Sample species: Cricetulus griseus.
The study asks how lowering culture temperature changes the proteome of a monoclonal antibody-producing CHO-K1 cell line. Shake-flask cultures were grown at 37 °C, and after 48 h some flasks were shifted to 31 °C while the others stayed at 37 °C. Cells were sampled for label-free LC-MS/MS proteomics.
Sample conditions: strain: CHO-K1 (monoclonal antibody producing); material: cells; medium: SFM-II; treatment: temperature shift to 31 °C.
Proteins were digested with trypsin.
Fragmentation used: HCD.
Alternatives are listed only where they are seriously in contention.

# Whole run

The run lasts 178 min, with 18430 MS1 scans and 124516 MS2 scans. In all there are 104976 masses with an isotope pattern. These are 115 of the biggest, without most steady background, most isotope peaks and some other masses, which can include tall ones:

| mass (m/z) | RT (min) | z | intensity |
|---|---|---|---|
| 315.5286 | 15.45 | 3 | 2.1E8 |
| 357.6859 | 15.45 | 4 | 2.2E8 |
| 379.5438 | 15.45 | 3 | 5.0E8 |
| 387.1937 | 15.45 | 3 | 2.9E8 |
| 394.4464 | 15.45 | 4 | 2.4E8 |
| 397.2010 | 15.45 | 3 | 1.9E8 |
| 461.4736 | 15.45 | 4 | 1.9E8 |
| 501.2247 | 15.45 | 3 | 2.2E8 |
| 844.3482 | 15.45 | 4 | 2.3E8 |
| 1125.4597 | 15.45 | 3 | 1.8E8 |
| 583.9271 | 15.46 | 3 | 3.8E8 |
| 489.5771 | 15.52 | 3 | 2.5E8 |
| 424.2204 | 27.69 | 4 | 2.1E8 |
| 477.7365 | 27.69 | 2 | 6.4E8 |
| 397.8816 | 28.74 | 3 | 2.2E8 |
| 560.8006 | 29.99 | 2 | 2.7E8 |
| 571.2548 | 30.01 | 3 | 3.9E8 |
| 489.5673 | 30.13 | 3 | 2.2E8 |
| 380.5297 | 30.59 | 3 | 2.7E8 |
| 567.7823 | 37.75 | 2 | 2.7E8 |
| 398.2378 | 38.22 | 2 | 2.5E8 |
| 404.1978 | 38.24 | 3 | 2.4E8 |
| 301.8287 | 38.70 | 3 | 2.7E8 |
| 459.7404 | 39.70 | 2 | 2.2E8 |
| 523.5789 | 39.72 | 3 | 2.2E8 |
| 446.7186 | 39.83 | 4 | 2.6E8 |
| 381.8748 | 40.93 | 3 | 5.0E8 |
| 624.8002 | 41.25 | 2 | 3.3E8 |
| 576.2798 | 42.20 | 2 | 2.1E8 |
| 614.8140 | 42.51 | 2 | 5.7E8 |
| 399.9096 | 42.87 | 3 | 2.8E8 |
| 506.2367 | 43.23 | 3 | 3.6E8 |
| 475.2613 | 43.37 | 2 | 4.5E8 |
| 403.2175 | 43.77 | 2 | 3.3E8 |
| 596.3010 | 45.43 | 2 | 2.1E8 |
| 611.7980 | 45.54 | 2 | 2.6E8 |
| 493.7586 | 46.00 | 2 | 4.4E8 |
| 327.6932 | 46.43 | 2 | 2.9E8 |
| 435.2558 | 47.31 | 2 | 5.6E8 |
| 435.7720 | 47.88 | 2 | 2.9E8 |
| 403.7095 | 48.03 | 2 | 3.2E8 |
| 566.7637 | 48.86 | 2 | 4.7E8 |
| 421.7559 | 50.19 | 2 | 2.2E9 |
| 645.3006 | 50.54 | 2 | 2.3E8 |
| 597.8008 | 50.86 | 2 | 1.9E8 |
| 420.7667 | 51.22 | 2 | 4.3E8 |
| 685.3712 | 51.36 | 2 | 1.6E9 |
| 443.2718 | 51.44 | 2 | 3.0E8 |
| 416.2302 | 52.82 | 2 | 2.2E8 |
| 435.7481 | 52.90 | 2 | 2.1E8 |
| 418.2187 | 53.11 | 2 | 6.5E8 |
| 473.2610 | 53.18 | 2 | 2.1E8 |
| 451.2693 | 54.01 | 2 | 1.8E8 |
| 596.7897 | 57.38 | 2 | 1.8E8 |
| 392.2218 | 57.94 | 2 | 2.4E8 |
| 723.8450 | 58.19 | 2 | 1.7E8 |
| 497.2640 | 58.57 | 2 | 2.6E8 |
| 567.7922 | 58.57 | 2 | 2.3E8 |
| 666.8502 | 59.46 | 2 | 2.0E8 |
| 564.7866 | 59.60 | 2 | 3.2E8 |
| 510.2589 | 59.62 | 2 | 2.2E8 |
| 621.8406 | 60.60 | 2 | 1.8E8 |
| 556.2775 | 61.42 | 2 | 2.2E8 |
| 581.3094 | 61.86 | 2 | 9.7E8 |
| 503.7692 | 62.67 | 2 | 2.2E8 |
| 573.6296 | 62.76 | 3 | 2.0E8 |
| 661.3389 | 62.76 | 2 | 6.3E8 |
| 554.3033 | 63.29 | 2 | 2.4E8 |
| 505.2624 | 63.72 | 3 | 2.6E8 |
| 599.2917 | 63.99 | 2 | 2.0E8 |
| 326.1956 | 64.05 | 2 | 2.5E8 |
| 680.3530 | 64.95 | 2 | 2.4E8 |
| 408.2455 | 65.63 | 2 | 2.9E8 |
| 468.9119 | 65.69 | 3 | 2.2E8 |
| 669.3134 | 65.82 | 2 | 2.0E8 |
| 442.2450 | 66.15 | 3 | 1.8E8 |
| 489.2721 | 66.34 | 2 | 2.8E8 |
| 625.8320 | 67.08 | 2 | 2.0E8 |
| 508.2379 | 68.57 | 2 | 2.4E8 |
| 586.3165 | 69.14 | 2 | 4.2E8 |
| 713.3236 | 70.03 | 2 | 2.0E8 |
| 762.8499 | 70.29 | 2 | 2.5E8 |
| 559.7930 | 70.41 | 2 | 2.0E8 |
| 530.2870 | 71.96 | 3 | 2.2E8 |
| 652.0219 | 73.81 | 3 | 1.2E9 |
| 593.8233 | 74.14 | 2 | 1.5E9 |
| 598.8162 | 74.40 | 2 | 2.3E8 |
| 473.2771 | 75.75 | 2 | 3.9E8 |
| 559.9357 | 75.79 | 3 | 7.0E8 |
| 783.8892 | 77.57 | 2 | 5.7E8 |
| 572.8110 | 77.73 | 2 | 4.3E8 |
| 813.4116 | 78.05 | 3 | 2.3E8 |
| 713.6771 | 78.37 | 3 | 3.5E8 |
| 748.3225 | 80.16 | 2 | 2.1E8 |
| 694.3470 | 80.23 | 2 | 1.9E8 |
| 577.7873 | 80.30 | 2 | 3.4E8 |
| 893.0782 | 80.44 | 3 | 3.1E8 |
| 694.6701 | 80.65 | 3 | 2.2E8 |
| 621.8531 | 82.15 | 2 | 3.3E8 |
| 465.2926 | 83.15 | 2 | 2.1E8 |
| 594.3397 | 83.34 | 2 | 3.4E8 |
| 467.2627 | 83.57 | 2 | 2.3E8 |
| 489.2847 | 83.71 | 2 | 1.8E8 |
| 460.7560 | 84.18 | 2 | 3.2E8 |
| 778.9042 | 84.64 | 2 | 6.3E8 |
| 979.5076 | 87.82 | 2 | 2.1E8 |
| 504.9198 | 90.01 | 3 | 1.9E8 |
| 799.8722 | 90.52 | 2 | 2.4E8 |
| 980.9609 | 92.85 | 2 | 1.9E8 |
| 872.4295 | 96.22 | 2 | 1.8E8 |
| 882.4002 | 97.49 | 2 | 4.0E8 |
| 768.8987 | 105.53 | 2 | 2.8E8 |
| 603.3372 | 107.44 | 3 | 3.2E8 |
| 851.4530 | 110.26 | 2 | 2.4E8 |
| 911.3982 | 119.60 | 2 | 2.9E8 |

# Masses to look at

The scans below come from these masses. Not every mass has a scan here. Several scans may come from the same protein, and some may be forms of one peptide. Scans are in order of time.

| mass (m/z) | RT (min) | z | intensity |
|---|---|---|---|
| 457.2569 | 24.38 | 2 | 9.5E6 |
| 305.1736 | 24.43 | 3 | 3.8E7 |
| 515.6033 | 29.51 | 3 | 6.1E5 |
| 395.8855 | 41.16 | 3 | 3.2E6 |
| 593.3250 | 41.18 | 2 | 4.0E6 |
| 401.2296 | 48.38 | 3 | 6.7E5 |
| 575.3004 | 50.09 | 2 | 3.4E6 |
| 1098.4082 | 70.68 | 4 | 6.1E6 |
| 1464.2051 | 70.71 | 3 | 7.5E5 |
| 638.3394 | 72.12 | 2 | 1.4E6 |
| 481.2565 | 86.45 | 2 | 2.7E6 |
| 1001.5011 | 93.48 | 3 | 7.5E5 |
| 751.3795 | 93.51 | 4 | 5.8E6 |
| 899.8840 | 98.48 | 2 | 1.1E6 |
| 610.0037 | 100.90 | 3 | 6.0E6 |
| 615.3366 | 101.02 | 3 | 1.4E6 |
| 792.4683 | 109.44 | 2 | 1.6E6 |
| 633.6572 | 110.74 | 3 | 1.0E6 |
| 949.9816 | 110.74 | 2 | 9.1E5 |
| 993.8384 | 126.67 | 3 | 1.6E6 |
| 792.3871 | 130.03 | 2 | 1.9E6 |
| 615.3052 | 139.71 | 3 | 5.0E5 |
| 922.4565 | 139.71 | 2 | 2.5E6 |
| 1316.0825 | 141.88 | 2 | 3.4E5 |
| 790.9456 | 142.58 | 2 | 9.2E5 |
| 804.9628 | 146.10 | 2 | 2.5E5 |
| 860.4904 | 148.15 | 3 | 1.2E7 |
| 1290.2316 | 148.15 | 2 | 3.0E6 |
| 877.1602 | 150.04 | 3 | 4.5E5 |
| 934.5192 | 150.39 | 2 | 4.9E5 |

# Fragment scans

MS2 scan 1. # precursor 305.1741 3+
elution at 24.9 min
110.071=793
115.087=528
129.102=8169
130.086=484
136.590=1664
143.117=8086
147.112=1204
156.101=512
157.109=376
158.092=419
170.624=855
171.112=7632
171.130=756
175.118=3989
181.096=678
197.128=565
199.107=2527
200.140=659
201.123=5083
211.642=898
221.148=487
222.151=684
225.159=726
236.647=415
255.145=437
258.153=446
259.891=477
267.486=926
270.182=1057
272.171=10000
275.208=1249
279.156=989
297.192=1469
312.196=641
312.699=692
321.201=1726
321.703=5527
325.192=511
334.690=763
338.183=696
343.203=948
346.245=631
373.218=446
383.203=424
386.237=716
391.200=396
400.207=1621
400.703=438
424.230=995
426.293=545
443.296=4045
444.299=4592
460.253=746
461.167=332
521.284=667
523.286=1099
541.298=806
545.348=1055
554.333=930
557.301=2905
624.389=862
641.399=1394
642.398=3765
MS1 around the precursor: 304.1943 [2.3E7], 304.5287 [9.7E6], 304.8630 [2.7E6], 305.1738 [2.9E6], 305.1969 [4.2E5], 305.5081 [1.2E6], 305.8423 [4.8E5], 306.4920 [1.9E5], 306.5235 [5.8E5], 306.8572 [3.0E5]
What it could be:
1. DLKPSTPR - 0.99
Identified fragments:
136.590 y2^2+
157.109 y1-18
158.092 y1-17
175.118 y1
201.123 a2
255.145 y2-17
272.171 y2
279.156 y5^2+
334.690 y6-17^2+
343.203 y6^2+
373.218 y3
460.253 y4
523.286 b5-18
541.298 b5
557.301 y5
Looks chimeric with: VAVPTPAKK [z=3] - y1 147.112, b2 171.112, b3 270.182, y2 275.208, y3 346.245, y4 443.296, y6 641.399

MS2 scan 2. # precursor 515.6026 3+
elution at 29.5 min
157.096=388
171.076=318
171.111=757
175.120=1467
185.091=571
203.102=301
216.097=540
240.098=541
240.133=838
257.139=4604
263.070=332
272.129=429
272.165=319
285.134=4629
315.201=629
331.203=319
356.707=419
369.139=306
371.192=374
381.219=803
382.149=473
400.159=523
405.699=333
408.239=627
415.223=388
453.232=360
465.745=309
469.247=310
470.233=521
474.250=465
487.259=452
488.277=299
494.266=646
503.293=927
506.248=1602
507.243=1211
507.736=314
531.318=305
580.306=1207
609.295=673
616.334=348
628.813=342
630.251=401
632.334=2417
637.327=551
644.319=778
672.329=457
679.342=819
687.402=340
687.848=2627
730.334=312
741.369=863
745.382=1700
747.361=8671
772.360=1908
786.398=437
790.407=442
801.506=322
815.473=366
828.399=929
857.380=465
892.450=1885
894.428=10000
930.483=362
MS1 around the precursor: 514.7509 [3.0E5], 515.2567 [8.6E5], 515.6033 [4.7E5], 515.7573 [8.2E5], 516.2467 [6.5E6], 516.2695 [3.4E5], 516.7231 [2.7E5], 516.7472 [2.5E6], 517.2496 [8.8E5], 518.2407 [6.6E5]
What it could be:
1. GITNTQDQRPLSSK - 0.99
Identified fragments:
171.111 b2
272.165 b3
408.239 y7^2+
465.745 y8^2+
469.247 b5-18
470.233 b5-17
487.259 b5
531.318 y5
580.306 y10^2+
628.813 y11-17^2+
637.327 y11^2+
679.342 y12-17^2+
687.402 y6
687.848 y12^2+
730.334 b7
815.473 y7
930.483 y8
Looks chimeric with: HFDETINR [z=2] - y1 175.120, b2 285.134, b3 400.159, y4 503.293, b5 630.251, y5 632.334, y6 747.361, b7 857.380, y7 894.428

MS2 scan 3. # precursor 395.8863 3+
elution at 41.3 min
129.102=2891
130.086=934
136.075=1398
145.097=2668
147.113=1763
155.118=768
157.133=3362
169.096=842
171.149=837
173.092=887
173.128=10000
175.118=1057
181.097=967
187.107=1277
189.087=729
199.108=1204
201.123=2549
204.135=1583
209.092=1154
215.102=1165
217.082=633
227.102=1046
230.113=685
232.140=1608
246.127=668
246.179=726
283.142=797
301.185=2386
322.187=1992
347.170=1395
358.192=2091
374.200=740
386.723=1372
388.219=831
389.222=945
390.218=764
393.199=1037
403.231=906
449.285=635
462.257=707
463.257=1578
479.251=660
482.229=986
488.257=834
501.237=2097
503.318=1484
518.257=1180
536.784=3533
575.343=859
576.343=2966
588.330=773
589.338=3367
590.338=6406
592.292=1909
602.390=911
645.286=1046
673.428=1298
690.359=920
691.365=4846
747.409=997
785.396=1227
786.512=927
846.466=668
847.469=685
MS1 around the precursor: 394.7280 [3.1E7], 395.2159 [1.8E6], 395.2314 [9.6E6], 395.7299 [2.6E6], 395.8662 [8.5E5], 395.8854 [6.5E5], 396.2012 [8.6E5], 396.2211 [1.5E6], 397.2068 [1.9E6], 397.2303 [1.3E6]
What it could be:
1. LPEVTKDVER - 0.90
Identified fragments:
175.118 y1
358.192 y9^3+
374.200 y6^2+
390.218 precursor-17^3+
403.231 y3
479.251 y8-18^2+
488.257 y8^2+
501.237 y4-17
518.257 y4
536.784 y9^2+
747.409 y6
846.466 y7
847.469 y7 isotope

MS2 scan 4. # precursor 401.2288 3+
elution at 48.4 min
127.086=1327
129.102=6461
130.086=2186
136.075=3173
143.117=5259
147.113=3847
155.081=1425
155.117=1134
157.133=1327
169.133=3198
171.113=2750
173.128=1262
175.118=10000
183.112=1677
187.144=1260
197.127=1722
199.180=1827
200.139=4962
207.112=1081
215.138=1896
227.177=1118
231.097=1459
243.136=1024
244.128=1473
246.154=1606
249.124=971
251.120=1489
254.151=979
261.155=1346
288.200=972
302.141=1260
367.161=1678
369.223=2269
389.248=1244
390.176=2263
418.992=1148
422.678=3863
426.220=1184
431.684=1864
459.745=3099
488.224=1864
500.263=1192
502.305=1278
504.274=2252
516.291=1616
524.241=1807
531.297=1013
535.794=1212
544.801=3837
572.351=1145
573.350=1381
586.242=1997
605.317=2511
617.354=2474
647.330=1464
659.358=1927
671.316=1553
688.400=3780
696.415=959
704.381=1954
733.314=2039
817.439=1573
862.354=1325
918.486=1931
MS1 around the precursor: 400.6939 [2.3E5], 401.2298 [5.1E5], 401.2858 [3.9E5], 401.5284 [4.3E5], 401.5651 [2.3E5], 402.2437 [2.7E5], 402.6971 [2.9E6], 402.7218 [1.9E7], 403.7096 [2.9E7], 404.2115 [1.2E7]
What it could be:
1. LGLTEAIDKNK - 0.99
Identified fragments:
129.102 y1-18
130.086 y1-17
143.117 a2
147.113 y1
171.113 b2
244.128 y2-17
261.155 y2
389.248 y3
459.745 y8^2+
504.274 y4
516.291 y9^2+
535.794 y10-18^2+
544.801 y10^2+
617.354 y5
688.400 y6
817.439 y7
918.486 y8

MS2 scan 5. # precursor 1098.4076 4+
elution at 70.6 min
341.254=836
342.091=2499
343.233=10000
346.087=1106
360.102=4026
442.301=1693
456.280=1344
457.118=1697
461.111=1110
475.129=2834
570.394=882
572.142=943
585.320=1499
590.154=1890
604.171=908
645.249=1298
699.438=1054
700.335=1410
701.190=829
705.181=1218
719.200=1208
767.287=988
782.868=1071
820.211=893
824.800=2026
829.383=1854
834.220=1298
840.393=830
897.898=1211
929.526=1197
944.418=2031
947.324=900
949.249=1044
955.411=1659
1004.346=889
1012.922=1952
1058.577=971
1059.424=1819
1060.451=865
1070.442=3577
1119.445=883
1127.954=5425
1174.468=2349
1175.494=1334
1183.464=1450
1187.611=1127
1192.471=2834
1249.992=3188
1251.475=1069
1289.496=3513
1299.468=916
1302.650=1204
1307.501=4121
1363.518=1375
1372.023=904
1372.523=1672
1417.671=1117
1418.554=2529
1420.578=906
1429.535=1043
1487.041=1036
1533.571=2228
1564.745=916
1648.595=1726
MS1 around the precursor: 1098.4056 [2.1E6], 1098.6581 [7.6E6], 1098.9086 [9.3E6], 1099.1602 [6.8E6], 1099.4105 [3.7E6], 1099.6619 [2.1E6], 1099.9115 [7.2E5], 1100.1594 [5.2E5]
What it could be:
1. VKIDEDEDDDDEDDEDDEDDDDDDFDDEETEEKVPVK - 0.99
Identified fragments:
341.254 b3
342.091 int(DED-18)
343.233 y3
346.087 int(DDD)
360.102 int(DED)
442.301 y4
456.280 b4
461.111 int(DDDD)
475.129 int(DEDD)
570.394 y5
585.320 b5
645.249 b11^2+
699.438 y6
700.335 y12-18^2+
767.287 b13^2+
782.868 y13^2+
824.800 b14^2+
829.383 b7
840.393 y14^2+
897.898 y15^2+
929.526 y8
944.418 b8
955.411 y16^2+
1004.346 b17^2+
1012.922 y17^2+
1058.577 y9
1070.442 y18^2+
1119.445 y19-17^2+
1127.954 y19^2+
1174.468 b10
1183.464 y20-18^2+
1187.611 y10
1192.471 y20^2+
1249.992 y21^2+
1289.496 b11
1302.650 y11
1307.501 y22^2+
1363.518 y23-17^2+
1372.023 y23^2+
1372.523 y23^2+ isotope
1417.671 y12
1418.554 b12
1429.535 y24^2+
1487.041 y25^2+
1533.571 b13
1564.745 y13
1648.595 b14

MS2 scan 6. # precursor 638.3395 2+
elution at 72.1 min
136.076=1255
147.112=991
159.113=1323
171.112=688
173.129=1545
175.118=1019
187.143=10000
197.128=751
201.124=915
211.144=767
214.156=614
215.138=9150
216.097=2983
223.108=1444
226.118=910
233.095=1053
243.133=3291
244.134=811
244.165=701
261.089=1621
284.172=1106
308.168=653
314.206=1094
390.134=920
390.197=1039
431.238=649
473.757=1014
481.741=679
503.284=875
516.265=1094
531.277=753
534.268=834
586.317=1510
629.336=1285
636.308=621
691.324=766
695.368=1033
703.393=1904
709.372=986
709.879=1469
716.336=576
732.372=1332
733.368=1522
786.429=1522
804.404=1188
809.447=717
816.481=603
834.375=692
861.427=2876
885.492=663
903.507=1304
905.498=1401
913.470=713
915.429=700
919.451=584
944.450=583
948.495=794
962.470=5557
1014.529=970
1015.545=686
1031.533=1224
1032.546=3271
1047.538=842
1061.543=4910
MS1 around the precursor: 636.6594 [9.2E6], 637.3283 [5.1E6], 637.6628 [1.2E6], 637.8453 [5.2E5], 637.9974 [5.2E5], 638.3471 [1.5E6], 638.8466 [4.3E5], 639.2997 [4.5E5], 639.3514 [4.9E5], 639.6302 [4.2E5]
What it could be:
1. TIVTGIEMFHK - 0.99
Identified fragments:
147.112 y1
171.112 int(GI)
173.129 int(VT-28)
187.143 a2
197.128 b2-18
201.124 int(VT)
215.138 b2
233.095 int(EM-28)
243.133 int(IE)
261.089 int(EM)
284.172 y2
314.206 b3
431.238 y3
481.741 y8^2+
531.277 y9^2+
629.336 precursor-18^2+
691.324 y5
804.404 y6
861.427 y7
962.470 y8
1061.543 y9

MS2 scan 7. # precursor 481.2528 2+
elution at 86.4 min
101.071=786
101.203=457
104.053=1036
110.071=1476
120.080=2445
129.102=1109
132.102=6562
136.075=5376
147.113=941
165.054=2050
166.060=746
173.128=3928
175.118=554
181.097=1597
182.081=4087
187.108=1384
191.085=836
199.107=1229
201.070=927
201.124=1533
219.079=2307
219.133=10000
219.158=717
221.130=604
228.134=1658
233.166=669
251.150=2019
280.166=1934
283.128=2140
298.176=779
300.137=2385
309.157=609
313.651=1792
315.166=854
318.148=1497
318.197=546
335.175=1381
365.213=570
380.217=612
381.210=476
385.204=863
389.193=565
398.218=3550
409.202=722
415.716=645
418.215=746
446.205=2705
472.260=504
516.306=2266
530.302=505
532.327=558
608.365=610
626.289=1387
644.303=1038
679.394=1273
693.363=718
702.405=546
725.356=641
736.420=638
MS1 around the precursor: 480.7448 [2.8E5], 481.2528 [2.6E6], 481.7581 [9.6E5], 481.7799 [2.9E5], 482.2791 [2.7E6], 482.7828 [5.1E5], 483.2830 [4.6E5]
What it could be:
1. MSVQPTVSL - 0.99
Identified fragments:
101.071 Q immonium
104.053 M immonium
132.102 y1
191.085 a2
201.070 b2-18
201.124 y2-18
219.079 b2
219.133 y2
280.166 int(PTV-18)
298.176 int(PTV)
300.137 b3-18
315.166 int(SVQ)
318.148 b3
385.204 int(PTVS)
446.205 b4
516.306 y5
626.289 b6-18
644.303 b6
725.356 b7-18

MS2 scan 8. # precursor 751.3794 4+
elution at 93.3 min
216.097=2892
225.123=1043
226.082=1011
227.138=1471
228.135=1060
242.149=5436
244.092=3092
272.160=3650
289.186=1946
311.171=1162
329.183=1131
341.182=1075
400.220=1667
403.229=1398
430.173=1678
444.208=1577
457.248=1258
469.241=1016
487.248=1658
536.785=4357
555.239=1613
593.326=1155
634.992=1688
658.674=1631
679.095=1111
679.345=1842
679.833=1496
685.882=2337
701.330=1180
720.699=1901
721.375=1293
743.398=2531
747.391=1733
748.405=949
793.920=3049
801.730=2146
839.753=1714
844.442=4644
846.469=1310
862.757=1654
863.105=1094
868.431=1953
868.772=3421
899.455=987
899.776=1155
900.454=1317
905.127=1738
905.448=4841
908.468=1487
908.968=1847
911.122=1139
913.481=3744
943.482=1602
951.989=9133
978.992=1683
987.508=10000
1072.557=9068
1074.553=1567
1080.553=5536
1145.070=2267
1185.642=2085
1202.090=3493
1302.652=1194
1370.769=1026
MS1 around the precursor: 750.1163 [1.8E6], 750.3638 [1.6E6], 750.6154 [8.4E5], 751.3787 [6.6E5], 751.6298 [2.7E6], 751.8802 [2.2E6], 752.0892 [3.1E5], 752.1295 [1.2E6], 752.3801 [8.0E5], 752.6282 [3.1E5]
Against scan 3, this peptide measures about 1816.85 Da heavier. The peaks in common include scan 3's y3, y7 and y9^2+.
What it could be:
1. SALQSINEWASQTTDGKLPEVTKDVER - 0.99
Identified fragments:
216.097 int(QS)
226.082 int(NE-18)
228.135 int(IN)
242.149 int(LQ)
244.092 int(NE)
272.160 b3
311.171 int(LQS-18)
329.183 int(LQS)
400.220 b4
403.229 y3
430.173 int(NEW)
444.208 int(SINE)
469.241 b5-18
487.248 b5
536.785 y9^2+
593.326 y10^2+
634.992 y17^3+
658.674 y18^3+
685.882 y12^2+
720.699 y19^3+
743.398 y13^2+
747.391 y6
793.920 y14^2+
801.730 y21^3+
844.442 y15^2+
846.469 y7
868.431 y23^3+
868.772 y23^3+ isotope
900.454 b25^3+
908.468 y16^2+
908.968 y16^2+ isotope
911.122 y24^3+
951.989 y17^2+
978.992 y18-17^2+
987.508 y18^2+
1072.557 y9
1080.553 y19^2+
1145.070 y20^2+
1185.642 y10
1202.090 y21^2+
1370.769 y12

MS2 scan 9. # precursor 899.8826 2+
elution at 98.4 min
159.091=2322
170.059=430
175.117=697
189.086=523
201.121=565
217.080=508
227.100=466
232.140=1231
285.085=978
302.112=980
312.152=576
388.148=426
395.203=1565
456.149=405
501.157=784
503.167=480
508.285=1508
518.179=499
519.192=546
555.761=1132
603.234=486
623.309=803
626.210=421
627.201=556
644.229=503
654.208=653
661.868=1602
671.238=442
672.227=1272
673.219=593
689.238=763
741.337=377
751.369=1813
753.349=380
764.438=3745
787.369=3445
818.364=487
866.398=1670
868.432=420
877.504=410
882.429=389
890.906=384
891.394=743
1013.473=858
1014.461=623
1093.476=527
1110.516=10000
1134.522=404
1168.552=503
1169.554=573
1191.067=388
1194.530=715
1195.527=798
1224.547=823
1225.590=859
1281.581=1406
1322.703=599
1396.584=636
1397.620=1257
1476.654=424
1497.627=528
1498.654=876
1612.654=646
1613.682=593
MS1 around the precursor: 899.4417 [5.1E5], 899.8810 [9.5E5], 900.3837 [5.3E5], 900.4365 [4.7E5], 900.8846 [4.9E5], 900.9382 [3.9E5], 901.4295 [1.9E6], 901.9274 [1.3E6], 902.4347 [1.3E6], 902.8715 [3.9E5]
What it could be:
1. WDTDGNPFDQDIYGR - 0.99
Identified fragments:
159.091 W immonium
175.117 y1
189.086 int(DT-28)
217.080 int(DT)
232.140 y2
302.112 b2
395.203 y3
508.285 y4
518.179 b4
555.761 y9^2+
603.234 int(PFDQD)
623.309 y5
671.238 b6-18
672.227 b6-17
689.238 b6
751.369 y6
866.398 y7
1013.473 y8
1093.476 y9-17
1110.516 y9
1224.547 y10
1281.581 y11
1396.584 y12
1612.654 y14

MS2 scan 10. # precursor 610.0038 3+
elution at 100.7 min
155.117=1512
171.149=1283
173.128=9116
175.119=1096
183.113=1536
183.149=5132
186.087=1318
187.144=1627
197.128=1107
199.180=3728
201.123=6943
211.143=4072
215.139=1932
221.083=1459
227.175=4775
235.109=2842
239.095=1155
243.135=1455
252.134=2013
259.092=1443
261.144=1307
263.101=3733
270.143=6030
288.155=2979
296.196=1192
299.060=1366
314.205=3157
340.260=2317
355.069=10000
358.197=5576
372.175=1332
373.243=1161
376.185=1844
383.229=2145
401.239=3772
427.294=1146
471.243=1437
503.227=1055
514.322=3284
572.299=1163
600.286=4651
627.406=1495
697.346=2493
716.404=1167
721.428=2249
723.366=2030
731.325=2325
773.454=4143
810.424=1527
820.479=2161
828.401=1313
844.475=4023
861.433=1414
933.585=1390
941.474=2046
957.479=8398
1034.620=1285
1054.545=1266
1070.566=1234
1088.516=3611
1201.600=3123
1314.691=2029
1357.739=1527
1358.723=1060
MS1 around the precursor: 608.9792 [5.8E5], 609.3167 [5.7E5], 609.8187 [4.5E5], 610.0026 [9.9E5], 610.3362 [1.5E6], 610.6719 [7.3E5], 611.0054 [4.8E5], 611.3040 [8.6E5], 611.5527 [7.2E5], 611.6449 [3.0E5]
What it could be:
1. LSSLIILMPHHVEPLE - 0.99
Identified fragments:
173.128 a2
183.113 b2-18
201.123 b2
243.135 y2-18
261.144 y2
270.143 b3-18
288.155 b3
296.196 int(SLI-18)
314.205 int(SLI)
340.260 int(LII)
358.197 y3
372.175 int(PHH)
373.243 a4
383.229 b4-18
401.239 b4
427.294 int(SLII)
471.243 int(PHHV)
514.322 b5
600.286 int(PHHVE)
627.406 b6
723.366 y6
957.479 y8
1088.516 y9
1201.600 y10
1314.691 y11

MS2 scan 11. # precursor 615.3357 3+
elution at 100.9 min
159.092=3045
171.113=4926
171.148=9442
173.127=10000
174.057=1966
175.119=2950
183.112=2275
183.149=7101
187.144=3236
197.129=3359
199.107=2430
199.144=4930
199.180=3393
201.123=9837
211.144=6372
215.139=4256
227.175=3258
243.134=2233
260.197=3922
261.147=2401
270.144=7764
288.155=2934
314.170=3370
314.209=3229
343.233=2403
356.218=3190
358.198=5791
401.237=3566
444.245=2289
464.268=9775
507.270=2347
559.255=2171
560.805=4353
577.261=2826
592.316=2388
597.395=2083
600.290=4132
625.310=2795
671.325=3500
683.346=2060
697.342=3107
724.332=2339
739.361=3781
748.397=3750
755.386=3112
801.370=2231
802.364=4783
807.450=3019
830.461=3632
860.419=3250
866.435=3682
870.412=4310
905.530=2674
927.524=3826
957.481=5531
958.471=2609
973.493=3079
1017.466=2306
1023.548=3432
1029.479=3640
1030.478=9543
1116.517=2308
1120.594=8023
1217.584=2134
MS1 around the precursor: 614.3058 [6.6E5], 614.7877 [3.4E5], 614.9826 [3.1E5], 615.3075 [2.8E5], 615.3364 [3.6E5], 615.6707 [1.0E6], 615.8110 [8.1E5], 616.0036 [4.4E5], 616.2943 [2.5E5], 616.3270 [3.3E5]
Against scan 10, this peptide measures about 16.00 Da heavier. Shared peaks include scan 10's b2, b3, b4, y2, y3 and y8. Moved by the same mass: scan 10's y10 to 1217.584.
What it could be:
1. LSSLIILM(ox)PHHVEPLE - 0.99
Identified fragments:
173.127 a2
183.112 b2-18
201.123 b2
243.134 y2-18
261.147 y2
270.144 b3-18
288.155 b3
314.209 int(SLI)
358.198 y3
401.237 b4
600.290 y10-18^2+
697.342 int(PHHVEP)
860.419 y7
957.481 y8
1217.584 y10

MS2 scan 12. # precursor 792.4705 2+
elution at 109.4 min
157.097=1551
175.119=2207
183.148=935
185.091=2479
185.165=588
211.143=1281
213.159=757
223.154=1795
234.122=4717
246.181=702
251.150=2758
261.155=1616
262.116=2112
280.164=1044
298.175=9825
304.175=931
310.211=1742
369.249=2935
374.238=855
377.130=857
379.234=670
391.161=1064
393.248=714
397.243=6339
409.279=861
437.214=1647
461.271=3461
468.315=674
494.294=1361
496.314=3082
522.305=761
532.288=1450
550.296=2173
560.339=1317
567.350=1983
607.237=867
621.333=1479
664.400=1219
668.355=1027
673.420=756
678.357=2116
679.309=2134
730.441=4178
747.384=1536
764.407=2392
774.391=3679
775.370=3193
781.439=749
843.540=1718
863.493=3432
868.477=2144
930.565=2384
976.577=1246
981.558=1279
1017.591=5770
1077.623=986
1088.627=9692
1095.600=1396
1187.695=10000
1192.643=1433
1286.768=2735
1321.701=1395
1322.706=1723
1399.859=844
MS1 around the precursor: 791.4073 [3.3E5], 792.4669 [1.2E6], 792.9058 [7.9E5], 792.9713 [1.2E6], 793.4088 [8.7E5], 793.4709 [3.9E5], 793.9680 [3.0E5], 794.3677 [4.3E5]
What it could be:
1. SPLVVASSLGLVSLGGK - 0.99
Identified fragments:
157.097 a2
183.148 int(PL-28)
185.091 b2
185.165 int(LV-28)
211.143 int(PL)
213.159 int(LV)
261.155 y3
280.164 b3-18
298.175 b3
310.211 int(PLV)
369.249 a4
374.238 y4
379.234 b4-18
397.243 b4
409.279 int(PLVV)
461.271 y5
468.315 a5
496.314 b5
560.339 y6
567.350 b6
673.420 y7
730.441 y8
930.565 y10
1017.591 y11
1088.627 y12
1187.695 y13
1286.768 y14
1399.859 y15

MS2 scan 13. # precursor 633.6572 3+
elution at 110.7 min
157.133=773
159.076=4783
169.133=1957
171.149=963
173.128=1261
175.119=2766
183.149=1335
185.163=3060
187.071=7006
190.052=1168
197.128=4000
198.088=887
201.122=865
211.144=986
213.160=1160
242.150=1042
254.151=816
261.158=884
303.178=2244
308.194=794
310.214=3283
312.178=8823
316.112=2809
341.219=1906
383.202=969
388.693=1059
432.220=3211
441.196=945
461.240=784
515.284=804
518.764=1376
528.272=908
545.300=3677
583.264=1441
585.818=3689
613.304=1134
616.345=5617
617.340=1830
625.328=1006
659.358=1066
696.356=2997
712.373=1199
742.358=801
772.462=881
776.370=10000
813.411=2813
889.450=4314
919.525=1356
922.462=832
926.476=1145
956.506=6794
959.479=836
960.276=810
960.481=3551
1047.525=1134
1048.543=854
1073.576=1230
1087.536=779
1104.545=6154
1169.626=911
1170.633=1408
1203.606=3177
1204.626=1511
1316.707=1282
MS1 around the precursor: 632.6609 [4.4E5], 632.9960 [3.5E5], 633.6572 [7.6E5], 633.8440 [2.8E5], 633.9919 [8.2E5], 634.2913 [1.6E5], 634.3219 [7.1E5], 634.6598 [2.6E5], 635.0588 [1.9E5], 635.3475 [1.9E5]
What it could be:
1. GEEAPVIVGSALC(cam)ALEQR - 0.99
Identified fragments:
159.076 a2
169.133 int(PV-28)
175.119 y1
185.163 int(VI-28)
187.071 b2
197.128 int(PV)
213.160 int(VI)
303.178 y2
310.214 int(PVI)
316.112 b3
388.693 y6^2+
432.220 y3
528.272 y4-17
545.300 y4
583.264 b6
616.345 y5
696.356 b7
776.370 y6
889.450 y7
960.481 y8
1047.525 y9
1087.536 y10-17
1104.545 y10
1203.606 y11
1316.707 y12

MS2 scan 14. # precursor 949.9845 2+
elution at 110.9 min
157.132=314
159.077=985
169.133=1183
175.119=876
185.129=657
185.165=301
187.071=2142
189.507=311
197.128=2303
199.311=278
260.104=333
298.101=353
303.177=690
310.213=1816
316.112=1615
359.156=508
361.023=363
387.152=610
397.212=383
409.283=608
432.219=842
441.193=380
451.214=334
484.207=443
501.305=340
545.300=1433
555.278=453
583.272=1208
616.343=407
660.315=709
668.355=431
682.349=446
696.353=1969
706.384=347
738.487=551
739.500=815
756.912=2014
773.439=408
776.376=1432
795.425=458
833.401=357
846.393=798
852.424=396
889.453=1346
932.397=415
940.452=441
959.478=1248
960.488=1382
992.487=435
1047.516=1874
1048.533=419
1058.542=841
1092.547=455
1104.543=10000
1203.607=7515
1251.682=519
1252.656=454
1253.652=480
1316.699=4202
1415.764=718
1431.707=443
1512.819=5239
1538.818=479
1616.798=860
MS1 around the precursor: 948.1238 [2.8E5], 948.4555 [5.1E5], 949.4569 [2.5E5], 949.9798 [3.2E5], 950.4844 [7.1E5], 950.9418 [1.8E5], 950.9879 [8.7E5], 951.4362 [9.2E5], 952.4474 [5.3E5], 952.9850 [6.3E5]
The same neutral mass as scan 13, in a different charge state and at about the same time. Shared peaks include scan 13's y5, y6, y7, y8, y9, y10, y11 and y12.
What it could be:
1. GEEAPVIVGSALC(cam)ALEQR - 0.99
Identified fragments:
157.132 int(AL-28)
159.077 a2
169.133 int(PV-28)
175.119 y1
185.129 int(AL)
187.071 b2
197.128 int(PV)
298.101 b3-18
303.177 y2
310.213 int(PVI)
316.112 b3
359.156 a4
387.152 b4
409.283 int(PVIV)
432.219 y3
484.207 b5
545.300 y4
555.278 a6
583.272 b6
616.343 y5
668.355 a7
696.353 b7
756.912 y14^2+
776.376 y6
795.425 b8
889.453 y7
960.488 y8
992.487 b11-18
1047.516 y9
1104.543 y10
1203.607 y11
1316.699 y12
1415.764 y13
1512.819 y14

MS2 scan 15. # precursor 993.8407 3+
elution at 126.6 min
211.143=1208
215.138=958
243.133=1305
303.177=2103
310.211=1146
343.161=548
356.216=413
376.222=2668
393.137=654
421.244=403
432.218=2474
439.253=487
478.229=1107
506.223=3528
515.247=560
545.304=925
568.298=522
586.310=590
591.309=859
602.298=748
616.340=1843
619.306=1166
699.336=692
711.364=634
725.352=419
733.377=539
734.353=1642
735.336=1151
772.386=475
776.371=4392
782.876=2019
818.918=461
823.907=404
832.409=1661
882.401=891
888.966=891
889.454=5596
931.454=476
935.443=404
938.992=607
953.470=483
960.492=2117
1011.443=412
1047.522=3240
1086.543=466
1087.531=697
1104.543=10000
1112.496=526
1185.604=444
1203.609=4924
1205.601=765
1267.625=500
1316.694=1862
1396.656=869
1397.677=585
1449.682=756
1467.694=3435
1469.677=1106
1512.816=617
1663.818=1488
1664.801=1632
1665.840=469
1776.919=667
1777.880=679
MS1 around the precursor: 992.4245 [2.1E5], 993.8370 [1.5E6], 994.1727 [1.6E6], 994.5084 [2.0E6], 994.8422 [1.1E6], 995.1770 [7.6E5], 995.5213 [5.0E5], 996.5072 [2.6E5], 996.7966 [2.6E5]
Relative to scan 14, this peptide measures about 1080.55 Da heavier. The peaks in common include scan 14's y6, y7, y8, y9, y10, y11, y12 and y14. Shifted by that mass: scan 14's b2 to 1267.625 (b11 here), b3 to 1396.656 (b12 here), b4 to 1467.694 (b13 here), b6 to 1663.818 (b15 here), b7 to 1776.919 (b16 here).
What it could be:
1. ELLTEFGYKGEEAPVIVGSALC(cam)ALEQR - 0.99
Identified fragments:
215.138 a2
243.133 b2
303.177 y2
310.211 int(PVI)
356.216 b3
432.218 y3
439.253 b4-18
478.229 int(YKGE)
545.304 y4
568.298 b5-18
586.310 b5
616.340 y5
725.352 b13-18^2+
733.377 b6
734.353 b13^2+
772.386 b7-18
776.371 y6
782.876 b14^2+
823.907 b15-17^2+
832.409 b15^2+
889.454 y7
935.443 b8-18
953.470 b8
960.492 y8
1047.522 y9
1086.543 y10-18
1087.531 y10-17
1104.543 y10
1185.604 y11-18
1203.609 y11
1267.625 b11
1316.694 y12
1396.656 b12
1449.682 b13-18
1467.694 b13
1512.816 y14
1663.818 b15
1776.919 b16

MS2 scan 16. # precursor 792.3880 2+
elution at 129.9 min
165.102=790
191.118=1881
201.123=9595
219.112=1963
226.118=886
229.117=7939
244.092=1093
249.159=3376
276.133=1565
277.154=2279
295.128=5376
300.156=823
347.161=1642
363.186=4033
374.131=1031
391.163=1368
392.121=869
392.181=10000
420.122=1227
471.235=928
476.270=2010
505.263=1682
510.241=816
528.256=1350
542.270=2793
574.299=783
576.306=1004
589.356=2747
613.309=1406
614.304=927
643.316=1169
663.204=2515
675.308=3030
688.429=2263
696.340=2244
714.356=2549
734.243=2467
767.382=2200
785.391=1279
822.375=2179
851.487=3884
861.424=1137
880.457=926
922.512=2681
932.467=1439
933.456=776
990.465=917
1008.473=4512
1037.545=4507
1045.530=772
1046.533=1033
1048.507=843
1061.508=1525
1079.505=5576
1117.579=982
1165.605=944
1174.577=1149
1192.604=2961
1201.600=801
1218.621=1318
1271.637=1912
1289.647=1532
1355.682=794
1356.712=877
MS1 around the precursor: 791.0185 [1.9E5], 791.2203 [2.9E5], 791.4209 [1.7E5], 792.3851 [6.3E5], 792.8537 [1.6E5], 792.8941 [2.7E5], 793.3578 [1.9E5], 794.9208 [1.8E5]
What it could be:
1. DLYLASVFHATAFE - 0.99
Identified fragments:
191.118 int(AF-28)
201.123 a2
219.112 int(AF)
229.117 b2
249.159 int(LY-28)
277.154 int(LY)
295.128 y2
392.181 b3
471.235 int(SVFH)
505.263 b4
576.306 b5
675.308 y6
822.375 y7
990.465 y9-18
1008.473 y9
1046.533 b9
1061.508 y10-18
1079.505 y10
1117.579 b10
1174.577 y11-18
1192.604 y11
1218.621 b11
1271.637 b12-18
1289.647 b12
1355.682 y12

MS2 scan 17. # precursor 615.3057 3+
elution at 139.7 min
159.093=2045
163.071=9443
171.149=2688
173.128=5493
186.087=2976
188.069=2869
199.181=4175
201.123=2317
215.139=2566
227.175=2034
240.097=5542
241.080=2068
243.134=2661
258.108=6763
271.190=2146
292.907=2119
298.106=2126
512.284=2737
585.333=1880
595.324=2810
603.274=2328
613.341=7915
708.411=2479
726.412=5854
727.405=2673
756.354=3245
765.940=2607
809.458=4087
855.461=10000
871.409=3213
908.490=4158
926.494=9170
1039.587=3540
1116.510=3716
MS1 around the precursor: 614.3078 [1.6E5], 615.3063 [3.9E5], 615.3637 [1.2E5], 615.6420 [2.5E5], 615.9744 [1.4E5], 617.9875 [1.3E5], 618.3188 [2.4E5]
What it could be:
1. TPMGLLLEALGQEQEAGS - 0.90
Identified fragments:
163.071 y2
186.087 int(GQ)
199.181 int(LL-28)
215.139 int(LE-28)
227.175 int(LL)
240.097 int(QE-18)
243.134 int(LE)
258.108 int(QE)
512.284 int(PMGLL)
595.324 b6-18
613.341 b6
708.411 b7-18
726.412 b7
855.461 b8
908.490 b9-18
926.494 b9
1039.587 b10

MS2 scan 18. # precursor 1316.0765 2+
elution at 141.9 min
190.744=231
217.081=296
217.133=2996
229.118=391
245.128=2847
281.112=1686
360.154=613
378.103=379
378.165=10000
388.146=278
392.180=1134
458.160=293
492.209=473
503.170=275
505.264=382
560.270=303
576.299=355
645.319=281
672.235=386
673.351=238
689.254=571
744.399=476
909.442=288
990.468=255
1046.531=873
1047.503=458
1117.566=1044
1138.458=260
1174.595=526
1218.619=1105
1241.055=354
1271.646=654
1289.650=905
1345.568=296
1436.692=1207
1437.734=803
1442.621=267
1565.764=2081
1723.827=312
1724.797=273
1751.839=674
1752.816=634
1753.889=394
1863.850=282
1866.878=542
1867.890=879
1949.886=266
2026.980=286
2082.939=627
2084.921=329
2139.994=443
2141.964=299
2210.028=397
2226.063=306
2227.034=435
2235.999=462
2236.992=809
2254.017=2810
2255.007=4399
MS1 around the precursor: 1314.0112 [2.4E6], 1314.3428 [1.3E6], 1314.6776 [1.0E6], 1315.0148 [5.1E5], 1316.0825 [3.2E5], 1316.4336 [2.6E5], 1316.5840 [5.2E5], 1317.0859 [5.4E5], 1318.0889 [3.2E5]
Compared with scan 16, this peptide measures about 1047.38 Da heavier. The peaks in common include scan 16's b2, b3, b4, b5, b9, b10, b11 and b12.
What it could be:
1. DLYLASVFHATAFEWDTDGNPFD - 0.99
Identified fragments:
217.081 int(DT)
217.133 int(PF-28)
229.118 b2
245.128 int(PF)
281.112 y2
360.154 y3-18
378.165 y3
388.146 int(TDGN)
392.180 b3
492.209 y4
505.264 b4
576.299 b5
645.319 b12^2+
744.399 b7-18
1046.531 b9
1117.566 b10
1218.619 b11
1241.055 b22-17^2+
1271.646 b12-18
1289.650 b12
1565.764 b14
1751.839 b15
1866.878 b16
1867.890 b16 isotope
1949.886 b17-18
2082.939 b18
2235.999 b20-18
2236.992 b20-17
2254.017 b20
2255.007 b20 isotope

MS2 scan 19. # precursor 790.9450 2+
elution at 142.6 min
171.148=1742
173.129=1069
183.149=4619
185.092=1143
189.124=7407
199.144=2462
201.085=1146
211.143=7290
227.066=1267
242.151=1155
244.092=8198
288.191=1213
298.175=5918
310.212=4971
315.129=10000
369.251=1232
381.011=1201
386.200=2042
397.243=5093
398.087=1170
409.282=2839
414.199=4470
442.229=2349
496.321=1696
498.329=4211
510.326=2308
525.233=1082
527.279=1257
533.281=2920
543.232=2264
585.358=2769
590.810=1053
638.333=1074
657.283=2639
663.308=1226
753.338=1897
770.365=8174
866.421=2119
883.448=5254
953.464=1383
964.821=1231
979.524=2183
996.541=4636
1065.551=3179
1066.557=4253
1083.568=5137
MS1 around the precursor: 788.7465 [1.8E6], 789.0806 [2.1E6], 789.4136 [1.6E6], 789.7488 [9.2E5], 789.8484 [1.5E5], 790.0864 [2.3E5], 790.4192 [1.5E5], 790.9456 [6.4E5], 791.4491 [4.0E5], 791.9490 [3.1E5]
What it could be:
1. DQAVENILLSPLVVA - 0.99
Identified fragments:
171.148 int(VV-28)
183.149 int(PL-28)
185.092 int(SP)
189.124 y2
199.144 int(VV)
211.143 int(PL)
227.066 b2-17
244.092 b2
288.191 y3
298.175 int(LSP)
310.212 int(PLV)
315.129 b3
386.200 a4
397.243 int(SPLV)
409.282 int(PLVV)
414.199 b4
498.329 y5
525.233 b5-18
543.232 b5
585.358 y6
657.283 b6
753.338 b7-17
770.365 b7
866.421 b8-17
883.448 b8
996.541 b9
1065.551 b10-18
1083.568 b10

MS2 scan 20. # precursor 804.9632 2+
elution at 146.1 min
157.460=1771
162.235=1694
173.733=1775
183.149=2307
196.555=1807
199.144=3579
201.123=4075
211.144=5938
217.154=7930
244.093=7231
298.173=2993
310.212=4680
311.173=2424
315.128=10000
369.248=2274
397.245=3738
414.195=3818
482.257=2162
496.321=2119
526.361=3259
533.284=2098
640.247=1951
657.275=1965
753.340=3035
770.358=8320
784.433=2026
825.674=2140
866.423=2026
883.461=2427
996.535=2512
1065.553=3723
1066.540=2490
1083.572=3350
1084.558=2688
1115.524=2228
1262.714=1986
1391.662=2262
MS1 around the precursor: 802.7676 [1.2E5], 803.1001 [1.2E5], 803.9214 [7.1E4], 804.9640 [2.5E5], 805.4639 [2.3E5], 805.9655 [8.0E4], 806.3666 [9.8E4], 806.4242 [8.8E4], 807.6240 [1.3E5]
What it could be:
1. DQAVENILLSPLVVV - 0.99
Identified fragments:
183.149 int(PL-28)
199.144 y2-18
201.123 int(LS)
211.144 int(PL)
217.154 y2
244.093 b2
298.173 int(LSP)
310.212 int(PLV)
315.128 b3
397.245 int(SPLV)
414.195 b4
526.361 y5
640.247 b6-17
657.275 b6
753.340 b7-17
770.358 b7
866.423 b8-17
883.461 b8
996.535 b9
1065.553 b10-18
1066.540 b10-17
1083.572 b10

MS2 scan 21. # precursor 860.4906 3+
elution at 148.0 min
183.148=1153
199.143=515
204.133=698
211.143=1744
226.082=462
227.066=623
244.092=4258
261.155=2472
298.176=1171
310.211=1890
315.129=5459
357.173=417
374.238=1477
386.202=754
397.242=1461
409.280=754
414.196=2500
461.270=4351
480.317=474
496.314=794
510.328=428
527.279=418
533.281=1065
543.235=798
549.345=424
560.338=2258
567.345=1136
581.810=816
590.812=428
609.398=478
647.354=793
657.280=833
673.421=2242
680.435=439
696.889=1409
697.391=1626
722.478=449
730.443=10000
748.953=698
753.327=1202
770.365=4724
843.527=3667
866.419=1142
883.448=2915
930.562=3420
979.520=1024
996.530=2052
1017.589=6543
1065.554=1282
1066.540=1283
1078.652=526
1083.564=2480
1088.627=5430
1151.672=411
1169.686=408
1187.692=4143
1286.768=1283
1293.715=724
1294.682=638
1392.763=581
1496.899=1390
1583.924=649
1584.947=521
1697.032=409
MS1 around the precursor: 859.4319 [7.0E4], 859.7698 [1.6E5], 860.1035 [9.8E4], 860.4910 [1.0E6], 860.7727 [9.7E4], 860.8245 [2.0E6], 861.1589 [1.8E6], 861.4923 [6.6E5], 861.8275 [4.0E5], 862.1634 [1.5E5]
Compared with scan 12, this peptide measures about 995.52 Da heavier. The peaks in common include that scan's y6, y7, y8, y10, y11, y12, y13 and y14. Moved by the same mass: that scan's b4 to 1392.763 (b13 here).
What it could be:
1. DQAVENILLSPLVVASSLGLVSLGGK - 0.99
Identified fragments:
183.148 int(PL-28)
199.143 int(VV)
204.133 y2
211.143 int(PL)
226.082 b2-18
227.066 b2-17
244.092 b2
261.155 y3
298.176 int(LSP)
310.211 int(PLV)
315.129 b3
357.173 int(ENI)
374.238 y4
386.202 a4
397.242 int(SPLV)
409.280 int(PLVV)
414.196 b4
461.270 y5
480.317 int(PLVVA)
543.235 b5
560.338 y6
567.345 int(PLVVAS)
657.280 b6
673.421 y7
730.443 y8
748.953 y16^2+
770.365 b7
843.527 y9
866.419 b8-17
883.448 b8
930.562 y10
996.530 b9
1017.589 y11
1065.554 b10-18
1066.540 b10-17
1083.564 b10
1088.627 y12
1169.686 y13-18
1187.692 y13
1286.768 y14
1392.763 b13
1496.899 y16
1583.924 y17

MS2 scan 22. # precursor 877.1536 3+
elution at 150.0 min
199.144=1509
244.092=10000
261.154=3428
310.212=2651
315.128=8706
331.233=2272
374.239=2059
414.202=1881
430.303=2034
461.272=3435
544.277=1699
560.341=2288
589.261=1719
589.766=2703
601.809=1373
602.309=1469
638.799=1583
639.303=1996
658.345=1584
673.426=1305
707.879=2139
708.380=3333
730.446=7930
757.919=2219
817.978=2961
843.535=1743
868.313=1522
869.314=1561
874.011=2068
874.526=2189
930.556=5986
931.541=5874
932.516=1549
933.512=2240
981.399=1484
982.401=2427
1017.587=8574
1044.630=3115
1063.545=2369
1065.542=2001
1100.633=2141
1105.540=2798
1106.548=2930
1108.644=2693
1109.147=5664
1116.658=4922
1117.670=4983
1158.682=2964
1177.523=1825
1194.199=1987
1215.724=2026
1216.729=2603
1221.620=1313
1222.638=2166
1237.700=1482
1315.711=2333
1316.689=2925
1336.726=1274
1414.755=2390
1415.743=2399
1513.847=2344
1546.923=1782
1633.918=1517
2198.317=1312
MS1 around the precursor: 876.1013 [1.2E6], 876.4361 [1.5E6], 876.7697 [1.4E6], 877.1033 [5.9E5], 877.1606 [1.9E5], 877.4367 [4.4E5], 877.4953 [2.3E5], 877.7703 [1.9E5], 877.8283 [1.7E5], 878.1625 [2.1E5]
What it could be: unidentified

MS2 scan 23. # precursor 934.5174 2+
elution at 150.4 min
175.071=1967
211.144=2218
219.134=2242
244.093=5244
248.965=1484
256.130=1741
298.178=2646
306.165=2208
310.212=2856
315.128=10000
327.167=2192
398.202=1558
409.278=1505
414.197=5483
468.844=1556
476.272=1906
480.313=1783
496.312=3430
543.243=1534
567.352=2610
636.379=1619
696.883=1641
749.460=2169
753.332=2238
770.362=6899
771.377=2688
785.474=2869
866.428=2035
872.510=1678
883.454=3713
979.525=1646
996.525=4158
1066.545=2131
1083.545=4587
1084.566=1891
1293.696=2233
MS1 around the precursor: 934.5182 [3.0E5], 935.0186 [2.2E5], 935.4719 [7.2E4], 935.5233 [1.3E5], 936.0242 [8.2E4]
Against scan 19, the neutral mass is about 287.14 Da heavier. The peaks in common include that scan's b2, b3, b4, b5, b7, b8 and b9. Moved by the same mass: scan 19's y2 to 476.272 (y5 here), y5 to 785.474 (y8 here), y6 to 872.510 (y9 here).
What it could be:
1. DQAVENILLSPLVVASSL - 0.99
Identified fragments:
175.071 int(SS)
211.144 int(PL)
219.134 y2
244.093 b2
306.165 y3
310.212 int(PLV)
315.128 b3
409.278 int(PLVV)
414.197 b4
476.272 y5
480.313 int(PLVVA)
543.243 b5
567.352 int(PLVVAS)
753.332 b7-17
770.362 b7
785.474 y8
866.428 b8-17
872.510 y9
883.454 b8
979.525 b9-17
996.525 b9
1066.545 b10-17
1293.696 b12

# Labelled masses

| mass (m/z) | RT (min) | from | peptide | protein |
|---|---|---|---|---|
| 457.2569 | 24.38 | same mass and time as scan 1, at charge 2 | DLKPSTPR | Nucleophosmin (A0A8C2LDB4) |
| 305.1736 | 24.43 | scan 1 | DLKPSTPR | Nucleophosmin (A0A8C2LDB4) |
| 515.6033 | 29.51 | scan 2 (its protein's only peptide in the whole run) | GITNTQDQRPLSSK | FAM111A (A0A8C2MV55) (rests on one peptide) |
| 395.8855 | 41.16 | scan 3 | LPEVTKDVER | Serpin H1 (G3IDD4) |
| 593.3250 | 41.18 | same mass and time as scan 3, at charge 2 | LPEVTKDVER | Serpin H1 (G3IDD4) |
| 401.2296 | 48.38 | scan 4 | LGLTEAIDKNK | Serpin H1 (G3IDD4) |
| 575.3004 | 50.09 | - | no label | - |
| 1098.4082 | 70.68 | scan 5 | VKIDEDEDDDDEDDEDDEDDDDDDFDDEETEEKVPVK | Nucleophosmin (A0A8C2LDB4) |
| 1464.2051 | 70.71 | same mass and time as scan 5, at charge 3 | VKIDEDEDDDDEDDEDDEDDDDDDFDDEETEEKVPVK | Nucleophosmin (A0A8C2LDB4) |
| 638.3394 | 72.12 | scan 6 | TIVTGIEMFHK | Elongation factor Tu (A0A061IAR7) |
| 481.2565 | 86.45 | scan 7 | MSVQPTVSL | Nucleophosmin (A0A8C2LDB4) |
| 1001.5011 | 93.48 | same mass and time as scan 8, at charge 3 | SALQSINEWASQTTDGKLPEVTKDVER | Serpin H1 (G3IDD4) |
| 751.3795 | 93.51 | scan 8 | SALQSINEWASQTTDGKLPEVTKDVER | Serpin H1 (G3IDD4) |
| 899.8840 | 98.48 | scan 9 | WDTDGNPFDQDIYGR | Serpin H1 (G3IDD4) |
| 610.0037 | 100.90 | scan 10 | LSSLIILMPHHVEPLE | Serpin H1 (G3IDD4) |
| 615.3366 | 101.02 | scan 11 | LSSLIILM(ox)PHHVEPLE | Serpin H1 (G3IDD4) |
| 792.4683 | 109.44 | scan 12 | SPLVVASSLGLVSLGGK | Serpin H1 (G3IDD4) |
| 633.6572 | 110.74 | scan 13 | GEEAPVIVGSALC(cam)ALEQR | Elongation factor Tu (A0A061IAR7) |
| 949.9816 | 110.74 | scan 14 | GEEAPVIVGSALC(cam)ALEQR | Elongation factor Tu (A0A061IAR7) |
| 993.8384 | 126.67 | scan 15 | ELLTEFGYKGEEAPVIVGSALC(cam)ALEQR | Elongation factor Tu (A0A061IAR7) |
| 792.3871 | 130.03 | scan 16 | DLYLASVFHATAFE | Serpin H1 (G3IDD4) |
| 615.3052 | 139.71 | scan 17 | TPMGLLLEALGQEQEAGS | Praf2 |
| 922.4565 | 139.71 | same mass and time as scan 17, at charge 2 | TPMGLLLEALGQEQEAGS | Praf2 |
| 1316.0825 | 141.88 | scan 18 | DLYLASVFHATAFEWDTDGNPFD | Serpin H1 (G3IDD4) |
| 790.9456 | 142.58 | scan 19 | DQAVENILLSPLVVA | Serpin H1 (G3IDD4) |
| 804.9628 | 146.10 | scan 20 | DQAVENILLSPLVVV | a variant or close relative of Serpin H1 (G3IDD4) |
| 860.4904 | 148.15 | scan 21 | DQAVENILLSPLVVASSLGLVSLGGK | Serpin H1 (G3IDD4) |
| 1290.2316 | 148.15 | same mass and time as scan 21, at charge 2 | DQAVENILLSPLVVASSLGLVSLGGK | Serpin H1 (G3IDD4) |
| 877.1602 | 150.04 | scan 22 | no label | - |
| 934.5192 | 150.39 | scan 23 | DQAVENILLSPLVVASSL | Serpin H1 (G3IDD4) |

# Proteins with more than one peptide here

- Scans 1, 5 and 7: 3 peptides of Nucleophosmin (LOC100761791, A0A8C2LDB4). These scans cover residues 81-89, 156-192 and 212-219 of its 292 residues.
- Scans 3, 4, 8, 9, 10, 11, 12, 16, 18, 19, 20, 21 and 23: 12 peptides of Serpin H1 (I79_021710, G3IDD4) or of its close relatives.
- Scans 6, 13, 14 and 15: 3 peptides of Elongation factor Tu (H671_3g10221, A0A061IAR7). These scans cover residues 207-233 and 307-317 of its 458 residues.